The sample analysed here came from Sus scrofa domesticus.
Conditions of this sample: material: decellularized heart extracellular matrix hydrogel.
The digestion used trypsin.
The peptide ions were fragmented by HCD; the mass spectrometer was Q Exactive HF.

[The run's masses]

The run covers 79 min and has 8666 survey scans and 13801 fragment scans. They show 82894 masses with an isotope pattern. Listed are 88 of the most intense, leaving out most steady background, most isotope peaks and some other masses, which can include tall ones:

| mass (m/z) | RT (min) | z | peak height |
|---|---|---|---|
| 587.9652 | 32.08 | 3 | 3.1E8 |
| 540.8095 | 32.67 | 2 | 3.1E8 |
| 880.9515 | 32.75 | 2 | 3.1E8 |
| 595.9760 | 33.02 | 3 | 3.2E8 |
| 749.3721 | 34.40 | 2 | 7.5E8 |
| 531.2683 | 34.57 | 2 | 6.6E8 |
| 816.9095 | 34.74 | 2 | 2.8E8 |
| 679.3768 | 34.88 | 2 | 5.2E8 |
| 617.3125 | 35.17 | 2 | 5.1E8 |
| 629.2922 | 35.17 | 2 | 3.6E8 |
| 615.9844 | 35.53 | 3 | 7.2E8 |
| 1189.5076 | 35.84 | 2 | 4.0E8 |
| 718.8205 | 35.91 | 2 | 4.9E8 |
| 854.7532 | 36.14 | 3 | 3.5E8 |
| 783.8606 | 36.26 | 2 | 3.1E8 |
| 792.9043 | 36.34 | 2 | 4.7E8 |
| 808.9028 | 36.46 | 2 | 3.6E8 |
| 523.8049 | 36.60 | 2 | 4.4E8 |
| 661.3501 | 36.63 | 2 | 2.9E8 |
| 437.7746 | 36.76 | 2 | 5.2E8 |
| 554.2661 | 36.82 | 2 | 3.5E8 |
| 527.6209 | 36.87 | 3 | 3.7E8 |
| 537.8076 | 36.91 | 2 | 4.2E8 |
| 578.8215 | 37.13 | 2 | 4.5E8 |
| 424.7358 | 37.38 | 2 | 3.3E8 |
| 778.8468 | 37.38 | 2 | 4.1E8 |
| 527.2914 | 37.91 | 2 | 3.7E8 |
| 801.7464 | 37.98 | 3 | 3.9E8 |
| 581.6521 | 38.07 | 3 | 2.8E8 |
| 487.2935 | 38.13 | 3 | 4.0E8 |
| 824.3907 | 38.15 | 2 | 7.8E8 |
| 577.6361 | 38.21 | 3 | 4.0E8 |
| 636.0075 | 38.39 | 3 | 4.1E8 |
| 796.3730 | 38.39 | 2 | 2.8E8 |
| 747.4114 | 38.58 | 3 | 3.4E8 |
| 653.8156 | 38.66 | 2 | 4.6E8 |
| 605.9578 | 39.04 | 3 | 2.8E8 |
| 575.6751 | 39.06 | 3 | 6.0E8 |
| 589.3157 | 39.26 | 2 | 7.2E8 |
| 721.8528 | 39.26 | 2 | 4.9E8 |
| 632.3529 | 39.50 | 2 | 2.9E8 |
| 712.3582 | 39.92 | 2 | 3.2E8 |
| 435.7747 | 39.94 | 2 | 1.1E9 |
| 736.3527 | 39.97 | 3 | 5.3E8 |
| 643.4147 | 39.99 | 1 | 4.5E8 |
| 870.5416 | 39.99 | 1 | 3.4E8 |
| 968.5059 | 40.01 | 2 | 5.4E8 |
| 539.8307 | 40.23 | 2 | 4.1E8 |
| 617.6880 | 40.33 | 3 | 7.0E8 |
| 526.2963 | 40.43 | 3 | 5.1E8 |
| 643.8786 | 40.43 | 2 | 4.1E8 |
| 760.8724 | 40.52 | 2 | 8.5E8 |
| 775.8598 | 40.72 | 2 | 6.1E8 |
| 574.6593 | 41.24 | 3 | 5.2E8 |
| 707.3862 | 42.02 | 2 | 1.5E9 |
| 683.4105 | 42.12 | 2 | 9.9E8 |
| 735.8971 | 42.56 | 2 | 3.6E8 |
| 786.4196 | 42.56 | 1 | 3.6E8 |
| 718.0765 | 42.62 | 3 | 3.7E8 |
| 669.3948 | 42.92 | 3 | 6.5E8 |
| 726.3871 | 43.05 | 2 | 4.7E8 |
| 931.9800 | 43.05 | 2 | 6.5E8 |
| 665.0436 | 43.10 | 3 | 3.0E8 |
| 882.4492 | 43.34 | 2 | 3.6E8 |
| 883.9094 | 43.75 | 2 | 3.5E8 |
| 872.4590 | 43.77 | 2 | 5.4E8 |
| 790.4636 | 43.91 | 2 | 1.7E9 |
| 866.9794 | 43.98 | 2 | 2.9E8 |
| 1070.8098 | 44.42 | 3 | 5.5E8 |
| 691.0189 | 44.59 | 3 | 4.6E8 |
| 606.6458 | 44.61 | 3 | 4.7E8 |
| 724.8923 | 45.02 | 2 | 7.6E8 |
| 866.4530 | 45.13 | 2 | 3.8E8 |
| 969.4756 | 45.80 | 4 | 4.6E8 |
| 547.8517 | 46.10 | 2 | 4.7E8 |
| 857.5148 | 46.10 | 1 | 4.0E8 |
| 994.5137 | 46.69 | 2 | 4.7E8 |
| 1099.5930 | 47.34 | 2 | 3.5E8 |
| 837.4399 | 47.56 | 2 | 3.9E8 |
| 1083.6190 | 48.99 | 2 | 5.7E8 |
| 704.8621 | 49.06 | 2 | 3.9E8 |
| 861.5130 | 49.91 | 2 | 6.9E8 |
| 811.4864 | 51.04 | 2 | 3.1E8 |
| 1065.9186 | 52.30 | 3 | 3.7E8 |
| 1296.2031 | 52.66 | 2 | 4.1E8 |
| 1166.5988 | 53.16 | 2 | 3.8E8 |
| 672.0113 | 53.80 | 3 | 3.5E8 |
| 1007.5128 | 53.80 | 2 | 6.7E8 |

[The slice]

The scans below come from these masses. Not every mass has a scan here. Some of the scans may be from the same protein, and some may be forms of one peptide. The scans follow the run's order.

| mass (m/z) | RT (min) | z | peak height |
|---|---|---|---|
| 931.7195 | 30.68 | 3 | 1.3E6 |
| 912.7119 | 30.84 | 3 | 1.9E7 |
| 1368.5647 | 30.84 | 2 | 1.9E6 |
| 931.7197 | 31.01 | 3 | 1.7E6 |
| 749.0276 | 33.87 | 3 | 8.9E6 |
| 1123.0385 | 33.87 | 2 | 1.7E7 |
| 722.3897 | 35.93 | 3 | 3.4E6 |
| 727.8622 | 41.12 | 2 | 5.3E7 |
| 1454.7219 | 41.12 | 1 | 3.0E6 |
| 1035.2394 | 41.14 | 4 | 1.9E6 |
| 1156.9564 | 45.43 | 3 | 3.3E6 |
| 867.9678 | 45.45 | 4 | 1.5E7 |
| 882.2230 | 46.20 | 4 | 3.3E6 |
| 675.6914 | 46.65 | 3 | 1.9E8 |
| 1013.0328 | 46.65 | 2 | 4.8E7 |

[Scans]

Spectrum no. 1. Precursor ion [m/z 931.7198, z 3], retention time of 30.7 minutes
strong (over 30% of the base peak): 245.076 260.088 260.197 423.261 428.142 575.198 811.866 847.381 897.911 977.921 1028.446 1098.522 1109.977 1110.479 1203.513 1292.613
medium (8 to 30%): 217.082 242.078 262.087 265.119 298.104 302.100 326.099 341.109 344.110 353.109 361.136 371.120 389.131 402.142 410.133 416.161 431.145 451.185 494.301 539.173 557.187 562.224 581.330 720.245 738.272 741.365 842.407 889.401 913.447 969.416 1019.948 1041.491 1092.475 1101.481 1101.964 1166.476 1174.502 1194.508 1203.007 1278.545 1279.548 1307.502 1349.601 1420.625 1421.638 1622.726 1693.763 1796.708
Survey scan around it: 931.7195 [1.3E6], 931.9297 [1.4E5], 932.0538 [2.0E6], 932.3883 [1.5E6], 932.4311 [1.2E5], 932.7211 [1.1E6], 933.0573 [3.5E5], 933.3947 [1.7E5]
Likeliest peptide: SGDEGEYTC(cam)TASNEH(cam)GQATC(cam)SAYLK (90%)
Source protein: Titin (A0A8D0P1X1)
Peaks accounted for:
  260.20 y2
  423.26 y3
  494.30 y4
  581.33 y5
  741.37 y6
  842.41 y7
  913.45 y8
  1041.49 y9
  1098.52 y10
  1292.61 y11
  1421.64 y12
  1622.73 y14
  811.87 y14 2+
  1693.76 y15
  847.38 y15 2+
  897.91 y16 2+
  977.92 y17 2+
  1028.45 y18 2+
  1109.98 y19 2+
  1174.50 y20 2+
  1203.01 y21 2+
  260.09 b3
  389.13 b4
  575.20 b6
  889.40 y16-NH3 2+
  969.42 y17-NH3 2+
  1019.95 y18-NH3 2+
  1101.48 y19-NH3 2+
  1194.51 y21-NH3 2+
  242.08 b3-H2O
  371.12 b4-H2O
  428.14 b5-H2O
  557.19 b6-H2O
  720.25 b7-H2O
  361.14 a4
  217.08 internal DE-CO
  245.08 internal DE
  262.09 internal TC(cam)
  265.12 internal YT
  302.10 internal GDE
  431.15 internal DEGE
  451.19 internal GEYT
  1110.48 y19 2+ iso1
  1203.51 y21 2+ iso1

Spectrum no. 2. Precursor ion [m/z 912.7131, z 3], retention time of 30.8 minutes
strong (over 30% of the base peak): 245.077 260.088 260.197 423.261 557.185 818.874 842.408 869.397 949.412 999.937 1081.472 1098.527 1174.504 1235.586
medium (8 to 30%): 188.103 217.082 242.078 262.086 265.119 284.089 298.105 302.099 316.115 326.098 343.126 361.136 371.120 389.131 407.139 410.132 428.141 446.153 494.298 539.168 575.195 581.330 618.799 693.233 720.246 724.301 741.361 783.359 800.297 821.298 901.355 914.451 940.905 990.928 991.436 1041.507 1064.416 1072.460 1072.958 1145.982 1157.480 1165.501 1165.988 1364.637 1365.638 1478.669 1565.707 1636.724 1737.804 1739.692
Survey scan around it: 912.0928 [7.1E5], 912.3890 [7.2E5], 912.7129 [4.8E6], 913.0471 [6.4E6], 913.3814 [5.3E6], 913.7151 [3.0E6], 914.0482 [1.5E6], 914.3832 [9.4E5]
Relative to scan 1, the neutral mass is about 57.02 Da lighter. Shared peaks include scan 1's y2, y3, y4, y5, y6, y7, y9 and y10. Moved by the same mass, divided by the ion's charge: that scan's y11 to 1235.59, y12 to 1364.64, y14 to 1565.71, y14 2+ to 783.36, y15 2+ to 818.87.
Likeliest peptide: SGDEGEYTC(cam)TASNEHGQATC(cam)SAYLK (99%)
Source protein: Titin (A0A8D0P1X1)
Peaks accounted for:
  260.20 y2
  423.26 y3
  494.30 y4
  581.33 y5
  741.36 y6
  842.41 y7
  1041.51 y9
  1098.53 y10
  1235.59 y11
  1364.64 y12
  1478.67 y13
  1565.71 y14
  783.36 y14 2+
  818.87 y15 2+
  869.40 y16 2+
  949.41 y17 2+
  999.94 y18 2+
  1081.47 y19 2+
  1145.98 y20 2+
  1174.50 y21 2+
  260.09 b3
  389.13 b4
  446.15 b5
  575.20 b6
  940.91 y17-NH3 2+
  990.93 y18-H2O 2+
  1072.46 y19-H2O 2+
  1072.96 y19-NH3 2+
  1165.50 y21-H2O 2+
  1165.99 y21-NH3 2+
  242.08 b3-H2O
  371.12 b4-H2O
  428.14 b5-H2O
  557.19 b6-H2O
  720.25 b7-H2O
  821.30 b8-H2O
  361.14 a4
  217.08 internal DE-CO
  245.08 internal DE
  262.09 internal TC(cam)
  265.12 internal YT
  284.09 internal GDE-H2O
  298.11 internal EGE-H2O
  302.10 internal GDE
  316.12 internal EGE
  991.44 y18-H2O 2+ iso1
  1365.64 y12 iso1

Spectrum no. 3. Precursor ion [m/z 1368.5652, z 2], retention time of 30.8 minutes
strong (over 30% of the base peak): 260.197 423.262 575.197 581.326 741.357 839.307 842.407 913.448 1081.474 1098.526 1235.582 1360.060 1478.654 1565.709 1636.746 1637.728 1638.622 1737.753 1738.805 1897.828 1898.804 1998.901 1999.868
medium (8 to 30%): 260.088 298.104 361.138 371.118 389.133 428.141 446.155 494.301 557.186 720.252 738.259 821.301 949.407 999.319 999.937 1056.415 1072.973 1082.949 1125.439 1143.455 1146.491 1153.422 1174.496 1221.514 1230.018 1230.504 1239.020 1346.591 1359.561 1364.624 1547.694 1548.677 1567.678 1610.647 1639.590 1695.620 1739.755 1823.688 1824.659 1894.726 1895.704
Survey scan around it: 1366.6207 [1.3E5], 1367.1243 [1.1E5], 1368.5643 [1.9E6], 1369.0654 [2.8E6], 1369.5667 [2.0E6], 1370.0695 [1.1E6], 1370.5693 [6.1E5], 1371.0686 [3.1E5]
Same neutral mass as scan 2, at another charge and at about the same time. Shared peaks include scan 2's y11, y12, y13, y14, y17 2+, y18 2+, y19 2+ and y21 2+.
Likeliest peptide: SGDEGEYTC(cam)TASNEHGQATC(cam)SAYLK (99%)
Source protein: Titin (A0A8D0P1X1)
Peaks accounted for:
  260.20 y2
  423.26 y3
  494.30 y4
  581.33 y5
  741.36 y6
  842.41 y7
  913.45 y8
  1098.53 y10
  1235.58 y11
  1364.62 y12
  1478.65 y13
  1565.71 y14
  1636.75 y15
  1737.75 y16
  1897.83 y17
  949.41 y17 2+
  1998.90 y18
  999.94 y18 2+
  1081.47 y19 2+
  1174.50 y21 2+
  1239.02 y22 2+
  260.09 b3
  389.13 b4
  446.16 b5
  575.20 b6
  738.26 b7
  839.31 b8
  999.32 b9
  1638.62 b15
  1695.62 b16
  1823.69 b17
  1894.73 b18
  1346.59 y12-H2O
  1547.69 y14-H2O
  1548.68 y14-NH3
  1072.97 y19-NH3 2+
  1230.02 y22-H2O 2+
  1230.50 y22-NH3 2+
  371.12 b4-H2O
  428.14 b5-H2O
  557.19 b6-H2O
  720.25 b7-H2O
  821.30 b8-H2O
  1153.42 b11-H2O
  361.14 a4
  1359.56 parent-H2O 2+
  1360.06 parent-NH3 2+

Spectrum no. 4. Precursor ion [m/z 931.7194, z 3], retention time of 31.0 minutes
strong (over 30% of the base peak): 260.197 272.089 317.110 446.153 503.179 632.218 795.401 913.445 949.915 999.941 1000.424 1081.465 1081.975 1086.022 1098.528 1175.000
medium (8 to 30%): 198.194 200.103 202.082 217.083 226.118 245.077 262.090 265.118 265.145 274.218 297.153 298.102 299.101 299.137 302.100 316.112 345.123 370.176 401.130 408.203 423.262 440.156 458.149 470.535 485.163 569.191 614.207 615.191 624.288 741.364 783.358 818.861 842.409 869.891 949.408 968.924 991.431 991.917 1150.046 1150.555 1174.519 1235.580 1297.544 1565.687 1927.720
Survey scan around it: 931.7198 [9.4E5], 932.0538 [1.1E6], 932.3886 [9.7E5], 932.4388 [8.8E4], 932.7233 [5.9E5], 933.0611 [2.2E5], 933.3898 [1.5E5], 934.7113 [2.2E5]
The same precursor as scan 1 and at about the same time. A modification may sit on another residue here, which would move the fragments between the two sites. The peaks in common include scan 1's y2, y3, y6, y7, y8 and y10.
Likeliest peptide: (cam)-SGDEGEYTC(cam)TASNEHGQATC(cam)SAYLK (70%)
Source protein: Titin (A0A8D0P1X1), if the peptide is right
Peaks accounted for:
  260.20 y2
  423.26 y3
  741.36 y6
  842.41 y7
  913.45 y8
  1098.53 y10
  1235.58 y11
  1565.69 y14
  783.36 y14 2+
  818.86 y15 2+
  949.41 y17 2+
  999.94 y18 2+
  1081.47 y19 2+
  1174.52 y21 2+
  202.08 b2
  317.11 b3
  446.15 b4
  503.18 b5
  632.22 b6
  991.43 y18-NH3 2+
  299.10 b3-H2O
  485.16 b5-H2O
  614.21 b6-H2O
  200.10 internal QA
  217.08 internal DE-CO
  245.08 internal DE
  265.12 internal YT
  302.10 internal GDE
  949.92 y17 2+ iso1
  1081.98 y19 2+ iso1

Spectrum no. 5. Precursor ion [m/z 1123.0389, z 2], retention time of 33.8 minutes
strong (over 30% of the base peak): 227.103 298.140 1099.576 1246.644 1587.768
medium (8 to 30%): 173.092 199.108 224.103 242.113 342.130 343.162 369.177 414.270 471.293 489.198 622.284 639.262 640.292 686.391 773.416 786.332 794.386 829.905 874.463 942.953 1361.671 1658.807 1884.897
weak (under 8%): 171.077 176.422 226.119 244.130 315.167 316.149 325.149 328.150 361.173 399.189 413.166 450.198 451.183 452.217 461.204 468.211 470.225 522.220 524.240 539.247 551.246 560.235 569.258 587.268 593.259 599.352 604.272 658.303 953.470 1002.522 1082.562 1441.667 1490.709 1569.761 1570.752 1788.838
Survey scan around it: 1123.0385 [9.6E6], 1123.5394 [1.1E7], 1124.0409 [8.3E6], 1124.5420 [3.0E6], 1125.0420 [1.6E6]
Likeliest peptide: ATSTPEAPEDFPQTSSQGPAVK (99%)
Source protein: Titin (A0A8D0P1X1)
Peaks accounted for:
  414.27 y4
  471.29 y5
  599.35 y6
  773.42 y8
  874.46 y9
  1002.52 y10
  1099.58 y11
  1246.64 y12
  1361.67 y13
  1490.71 y14
  1587.77 y15
  794.39 y15 2+
  1658.81 y16
  829.91 y16 2+
  1884.90 y18
  942.95 y18 2+
  173.09 b2
  361.17 b4
  587.27 b6
  658.30 b7
  1569.76 y15-H2O
  1570.75 y15-NH3
  242.11 b3-H2O
  343.16 b4-H2O
  569.26 b6-H2O
  640.29 b7-H2O
  199.11 internal TP
  226.12 internal PQ
  227.10 internal PE
  298.14 internal PEA
  328.15 internal TPE
  342.13 internal PED
  399.19 internal TPEA
  413.17 internal APED
  489.20 internal PEDF
  639.26 internal PEAPED

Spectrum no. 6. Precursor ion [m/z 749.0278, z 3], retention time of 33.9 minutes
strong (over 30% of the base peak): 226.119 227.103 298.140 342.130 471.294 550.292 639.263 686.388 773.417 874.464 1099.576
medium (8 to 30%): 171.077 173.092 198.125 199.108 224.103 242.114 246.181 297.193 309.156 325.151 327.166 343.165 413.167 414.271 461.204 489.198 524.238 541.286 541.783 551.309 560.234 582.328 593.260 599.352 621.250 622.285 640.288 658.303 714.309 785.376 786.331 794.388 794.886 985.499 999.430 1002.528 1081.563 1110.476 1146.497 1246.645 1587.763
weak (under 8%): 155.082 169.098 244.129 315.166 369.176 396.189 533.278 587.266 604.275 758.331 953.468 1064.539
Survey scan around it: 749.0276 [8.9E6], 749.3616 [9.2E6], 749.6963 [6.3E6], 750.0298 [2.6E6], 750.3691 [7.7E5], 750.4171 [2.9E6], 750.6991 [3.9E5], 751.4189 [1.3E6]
Same neutral mass as scan 5, at another charge and at about the same time. Recurring here: scan 5's y6, y8, y9, y10, y11, y12, y15 and y15 2+.
Likeliest peptide: ATSTPEAPEDFPQTSSQGPAVK (99%)
Source protein: Titin (A0A8D0P1X1)
Peaks accounted for:
  246.18 y2
  414.27 y4
  471.29 y5
  599.35 y6
  686.39 y7
  773.42 y8
  874.46 y9
  1002.53 y10
  1099.58 y11
  550.29 y11 2+
  1246.65 y12
  1587.76 y15
  794.39 y15 2+
  173.09 b2
  587.27 b6
  658.30 b7
  999.43 b10
  1146.50 b11
  582.33 y6-NH3
  985.50 y10-NH3
  1081.56 y11-H2O
  541.29 y11-H2O 2+
  541.78 y11-NH3 2+
  785.38 y15-H2O 2+
  155.08 b2-H2O
  242.11 b3-H2O
  343.17 b4-H2O
  169.10 internal AP
  198.13 internal PQ-CO
  199.11 internal TP
  226.12 internal PQ
  227.10 internal PE
  298.14 internal PEA
  309.16 internal PQT-H2O
  327.17 internal PQT
  342.13 internal PED
  413.17 internal APED
  489.20 internal PEDF
  524.24 internal PEAPE
  639.26 internal PEAPED
  714.31 internal PEDFPQ
  794.89 y15 2+ iso1

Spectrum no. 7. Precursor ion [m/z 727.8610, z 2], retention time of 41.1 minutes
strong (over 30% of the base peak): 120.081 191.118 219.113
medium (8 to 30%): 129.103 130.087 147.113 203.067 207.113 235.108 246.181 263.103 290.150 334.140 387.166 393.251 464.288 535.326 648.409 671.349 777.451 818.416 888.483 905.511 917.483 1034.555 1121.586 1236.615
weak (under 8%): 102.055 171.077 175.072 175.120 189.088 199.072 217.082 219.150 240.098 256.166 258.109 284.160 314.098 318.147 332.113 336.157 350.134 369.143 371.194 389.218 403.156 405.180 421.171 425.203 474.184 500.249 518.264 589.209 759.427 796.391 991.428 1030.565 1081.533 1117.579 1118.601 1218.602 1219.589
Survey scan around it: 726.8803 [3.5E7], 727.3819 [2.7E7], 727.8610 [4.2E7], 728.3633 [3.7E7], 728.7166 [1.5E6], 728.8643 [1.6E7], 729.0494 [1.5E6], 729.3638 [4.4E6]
Likeliest peptide: AFDSEQEIAAFVK (99%)
Source protein: Titin (A0A8D0P1X1)
Peaks accounted for:
  147.11 y1
  246.18 y2
  393.25 y3
  464.29 y4
  535.33 y5
  648.41 y6
  777.45 y7
  905.51 y8
  1034.56 y9
  1121.59 y10
  1236.62 y11
  219.11 b2
  334.14 b3
  421.17 b4
  129.10 y1-H2O
  130.09 y1-NH3
  888.48 y8-NH3
  1218.60 y11-H2O
  1219.59 y11-NH3
  191.12 a2
  175.07 internal DS-CO
  189.09 internal SE-CO
  199.07 internal SE-H2O
  203.07 internal DS
  217.08 internal SE
  235.11 internal FD-CO
  240.10 internal EQ-H2O
  256.17 internal IAA
  258.11 internal EQ
  263.10 internal FD
  290.15 internal AAF
  350.13 internal FDS
  371.19 internal QEI
  389.22 internal AAFV
  474.18 internal SEQE
  102.06 imm. E
  120.08 imm. F

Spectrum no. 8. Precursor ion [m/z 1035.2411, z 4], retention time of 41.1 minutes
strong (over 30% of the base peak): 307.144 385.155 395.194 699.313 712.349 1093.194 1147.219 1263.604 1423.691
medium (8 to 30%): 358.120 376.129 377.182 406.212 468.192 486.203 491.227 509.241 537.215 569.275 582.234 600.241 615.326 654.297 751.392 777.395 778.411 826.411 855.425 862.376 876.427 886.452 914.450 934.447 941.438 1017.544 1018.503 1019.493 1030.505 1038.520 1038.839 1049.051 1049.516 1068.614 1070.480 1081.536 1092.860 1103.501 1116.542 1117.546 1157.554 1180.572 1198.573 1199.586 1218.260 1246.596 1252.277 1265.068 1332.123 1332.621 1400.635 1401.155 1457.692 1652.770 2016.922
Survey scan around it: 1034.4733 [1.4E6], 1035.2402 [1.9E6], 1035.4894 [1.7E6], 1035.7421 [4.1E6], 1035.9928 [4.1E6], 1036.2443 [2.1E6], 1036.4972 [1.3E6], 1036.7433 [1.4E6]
Likeliest peptide: (pyro)-QLC(cam)TNVYYTVIHHPDGSGTFIVNDPQKEDSGLYVC(cam)K (99%)
Source protein: Titin (A0A8D0P1X1)
Peaks accounted for:
  307.14 y2
  406.21 y3
  569.28 y4
  826.41 y7
  941.44 y8
  1070.48 y9
  1198.57 y10
  1423.69 y12
  712.35 y12 2+
  1652.77 y14
  876.43 y15 2+
  1157.55 y21 2+
  1263.60 y23 2+
  1332.12 y24 2+
  1400.64 y25 2+
  1038.52 y28 3+
  1092.86 y29 3+
  1147.22 y30 3+
  1218.26 y32 3+
  385.16 b3
  486.20 b4
  600.24 b5
  699.31 b6
  862.38 b7
  855.43 b14 2+
  1180.57 y10-H2O
  468.19 b4-H2O
  582.23 b5-H2O
  1457.69 b12-H2O
  358.12 internal C(cam)TN-H2O
  376.13 internal C(cam)TN
  377.18 internal NVY
  1093.19 y29 3+ iso1
  1199.59 y10 iso1
  1332.62 y24 2+ iso1

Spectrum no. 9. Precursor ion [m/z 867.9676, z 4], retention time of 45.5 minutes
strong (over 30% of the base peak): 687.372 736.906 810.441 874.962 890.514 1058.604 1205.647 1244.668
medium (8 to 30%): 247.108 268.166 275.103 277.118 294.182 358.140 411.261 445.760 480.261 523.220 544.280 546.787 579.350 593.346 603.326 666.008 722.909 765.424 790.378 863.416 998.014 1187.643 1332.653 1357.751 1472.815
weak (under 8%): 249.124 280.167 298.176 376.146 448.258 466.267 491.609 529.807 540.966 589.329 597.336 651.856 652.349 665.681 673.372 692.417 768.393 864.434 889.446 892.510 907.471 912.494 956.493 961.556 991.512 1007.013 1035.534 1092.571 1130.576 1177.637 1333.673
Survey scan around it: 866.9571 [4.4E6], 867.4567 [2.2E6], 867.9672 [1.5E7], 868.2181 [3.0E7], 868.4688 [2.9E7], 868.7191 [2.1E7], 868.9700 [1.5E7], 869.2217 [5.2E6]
Likeliest peptide: TLKPVHC(cam)AQGLPAVFEYTVLGEPAPTVLWFK (99%)
Source protein: Titin (A0A8D0P1X1)
Peaks accounted for:
  294.18 y2
  480.26 y3
  593.35 y4
  692.42 y5
  890.51 y7
  445.76 y7 2+
  961.56 y8
  1058.60 y9
  529.81 y9 2+
  1187.64 y10
  1244.67 y11
  1357.75 y12
  907.47 b8
  1035.53 b9
  1092.57 b10
  546.79 b10 2+
  1205.65 b11
  603.33 b11 2+
  651.86 b12 2+
  687.37 b13 2+
  1472.82 b14
  736.91 b14 2+
  491.61 b14 3+
  810.44 b15 2+
  874.96 b16 2+
  956.49 b17 2+
  1007.01 b18 2+
  998.01 b18-H2O 2+
  249.12 internal FE-CO
  268.17 internal GLP
  277.12 internal FE
  280.17 internal PTV-H2O
  298.18 internal PTV
  411.26 internal PTVL
  466.27 internal PAPTV
  544.28 internal PAVFE
  579.35 internal PAPTVL
  597.34 internal PTVLW

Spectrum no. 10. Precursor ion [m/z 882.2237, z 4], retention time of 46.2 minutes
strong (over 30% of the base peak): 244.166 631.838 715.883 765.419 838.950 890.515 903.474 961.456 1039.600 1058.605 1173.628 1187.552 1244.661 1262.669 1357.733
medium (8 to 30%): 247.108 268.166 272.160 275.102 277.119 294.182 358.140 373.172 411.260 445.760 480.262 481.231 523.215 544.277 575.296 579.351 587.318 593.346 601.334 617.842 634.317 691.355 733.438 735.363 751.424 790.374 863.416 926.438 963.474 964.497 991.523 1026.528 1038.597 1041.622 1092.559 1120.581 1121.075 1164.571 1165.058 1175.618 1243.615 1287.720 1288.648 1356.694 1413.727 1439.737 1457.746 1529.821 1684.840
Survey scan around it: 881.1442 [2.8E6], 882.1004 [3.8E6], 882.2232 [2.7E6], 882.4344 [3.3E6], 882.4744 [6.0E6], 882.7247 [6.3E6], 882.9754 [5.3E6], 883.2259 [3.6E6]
Compared with scan 9, the neutral mass is about 57.02 Da heavier. Recurring here: scan 9's y2, y3, y4, y7, y7 2+, y9 and y11. Moved by the same mass, divided by the ion's charge: that scan's b8 to 964.50, b9 to 1092.56, b10 2+ to 575.30, b11 to 1262.67, b11 2+ to 631.84.
Likeliest peptide: (cam)-TLKPVHC(cam)AQGLPAVFEYTVLGEPAPTVLWFK (65%)
Source protein: Titin (A0A8D0P1X1), if the peptide is right
Peaks accounted for:
  294.18 y2
  480.26 y3
  593.35 y4
  890.52 y7
  445.76 y7 2+
  1058.61 y9
  1244.66 y11
  272.16 b2
  733.44 b6
  964.50 b8
  1092.56 b9
  575.30 b10 2+
  1262.67 b11
  631.84 b11 2+
  715.88 b13 2+
  1529.82 b14
  765.42 b14 2+
  838.95 b15 2+
  903.47 b16 2+
  579.35 b5-NH3
  1413.73 b13-NH3
  1026.53 b18-H2O 2+
  244.17 a2
  268.17 internal GLP
  277.12 internal FE
  411.26 internal PTVL
  544.28 internal PAVFE

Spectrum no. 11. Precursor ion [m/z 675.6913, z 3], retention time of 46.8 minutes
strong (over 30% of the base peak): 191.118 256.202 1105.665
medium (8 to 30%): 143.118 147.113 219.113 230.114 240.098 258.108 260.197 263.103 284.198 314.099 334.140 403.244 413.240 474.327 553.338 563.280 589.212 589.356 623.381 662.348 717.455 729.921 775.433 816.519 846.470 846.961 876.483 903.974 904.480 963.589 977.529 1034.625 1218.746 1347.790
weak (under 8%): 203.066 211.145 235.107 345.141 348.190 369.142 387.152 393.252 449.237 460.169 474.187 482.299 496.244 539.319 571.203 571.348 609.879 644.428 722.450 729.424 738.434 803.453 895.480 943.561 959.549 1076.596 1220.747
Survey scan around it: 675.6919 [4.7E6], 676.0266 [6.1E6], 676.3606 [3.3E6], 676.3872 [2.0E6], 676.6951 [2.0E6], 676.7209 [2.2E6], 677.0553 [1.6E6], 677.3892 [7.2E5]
Against scan 7, the neutral mass is about 570.34 Da heavier. The peaks in common include that scan's b2, b3 and y1. Shifted by that mass: that scan's y2 to 816.52 (y7 here), y3 to 963.59 (y8 here), y4 to 1034.63 (y9 here), y5 to 1105.67 (y10 here), y6 to 1218.75 (y11 here).
Likeliest peptide: AFDSEQEIAAFVKDTILK (99%)
Source protein: Titin (A0A8D0P1X1)
Peaks accounted for:
  147.11 y1
  260.20 y2
  474.33 y4
  589.36 y5
  717.46 y6
  816.52 y7
  963.59 y8
  482.30 y8 2+
  1034.63 y9
  1105.67 y10
  553.34 y10 2+
  1218.75 y11
  609.88 y11 2+
  1347.79 y12
  738.43 y13 2+
  846.47 y15 2+
  903.97 y16 2+
  219.11 b2
  334.14 b3
  571.35 y5-H2O
  729.42 y13-H2O 2+
  729.92 y13-NH3 2+
  191.12 a2
  203.07 internal DS
  230.11 internal EQ-CO
  235.11 internal FD-CO
  240.10 internal EQ-H2O
  258.11 internal EQ
  263.10 internal FD
  345.14 internal SEQ
  369.14 internal EQE-H2O
  387.15 internal EQE
  460.17 internal DSEQ
  474.19 internal SEQE
  904.48 y16 2+ iso1

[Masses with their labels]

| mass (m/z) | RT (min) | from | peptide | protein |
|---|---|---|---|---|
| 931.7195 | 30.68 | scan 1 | SGDEGEYTC(cam)TASNEH(cam)GQATC(cam)SAYLK | Titin (A0A8D0P1X1) |
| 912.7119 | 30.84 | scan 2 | SGDEGEYTC(cam)TASNEHGQATC(cam)SAYLK | Titin (A0A8D0P1X1) |
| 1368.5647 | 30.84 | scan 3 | SGDEGEYTC(cam)TASNEHGQATC(cam)SAYLK | Titin (A0A8D0P1X1) |
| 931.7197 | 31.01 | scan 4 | (cam)-SGDEGEYTC(cam)TASNEHGQATC(cam)SAYLK (uncertain) | Titin (A0A8D0P1X1), if the peptide is right |
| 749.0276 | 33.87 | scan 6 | ATSTPEAPEDFPQTSSQGPAVK | Titin (A0A8D0P1X1) |
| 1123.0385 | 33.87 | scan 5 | ATSTPEAPEDFPQTSSQGPAVK | Titin (A0A8D0P1X1) |
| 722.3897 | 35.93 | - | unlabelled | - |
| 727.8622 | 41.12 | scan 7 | AFDSEQEIAAFVK | Titin (A0A8D0P1X1) |
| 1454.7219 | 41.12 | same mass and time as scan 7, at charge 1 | AFDSEQEIAAFVK | Titin (A0A8D0P1X1) |
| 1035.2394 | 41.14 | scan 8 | (pyro)-QLC(cam)TNVYYTVIHHPDGSGTFIVNDPQKEDSGLYVC(cam)K | Titin (A0A8D0P1X1) |
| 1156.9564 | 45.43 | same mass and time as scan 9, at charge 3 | TLKPVHC(cam)AQGLPAVFEYTVLGEPAPTVLWFK | Titin (A0A8D0P1X1) |
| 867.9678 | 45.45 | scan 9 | TLKPVHC(cam)AQGLPAVFEYTVLGEPAPTVLWFK | Titin (A0A8D0P1X1) |
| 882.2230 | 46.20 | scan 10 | (cam)-TLKPVHC(cam)AQGLPAVFEYTVLGEPAPTVLWFK (uncertain) | Titin (A0A8D0P1X1), if the peptide is right |
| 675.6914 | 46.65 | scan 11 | AFDSEQEIAAFVKDTILK | Titin (A0A8D0P1X1) |
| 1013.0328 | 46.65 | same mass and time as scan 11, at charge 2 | AFDSEQEIAAFVKDTILK | Titin (A0A8D0P1X1) |

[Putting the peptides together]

- Scans 1, 2, 3, 5, 6, 7, 8, 9 and 11: 6 peptides of Titin (A0A8D0P1X1). These scans cover residues 3640-3664, 3697-3727, 3731-3766 and 3796-3835 of its 27034 residues. Scans 4 and 10 may belong here too.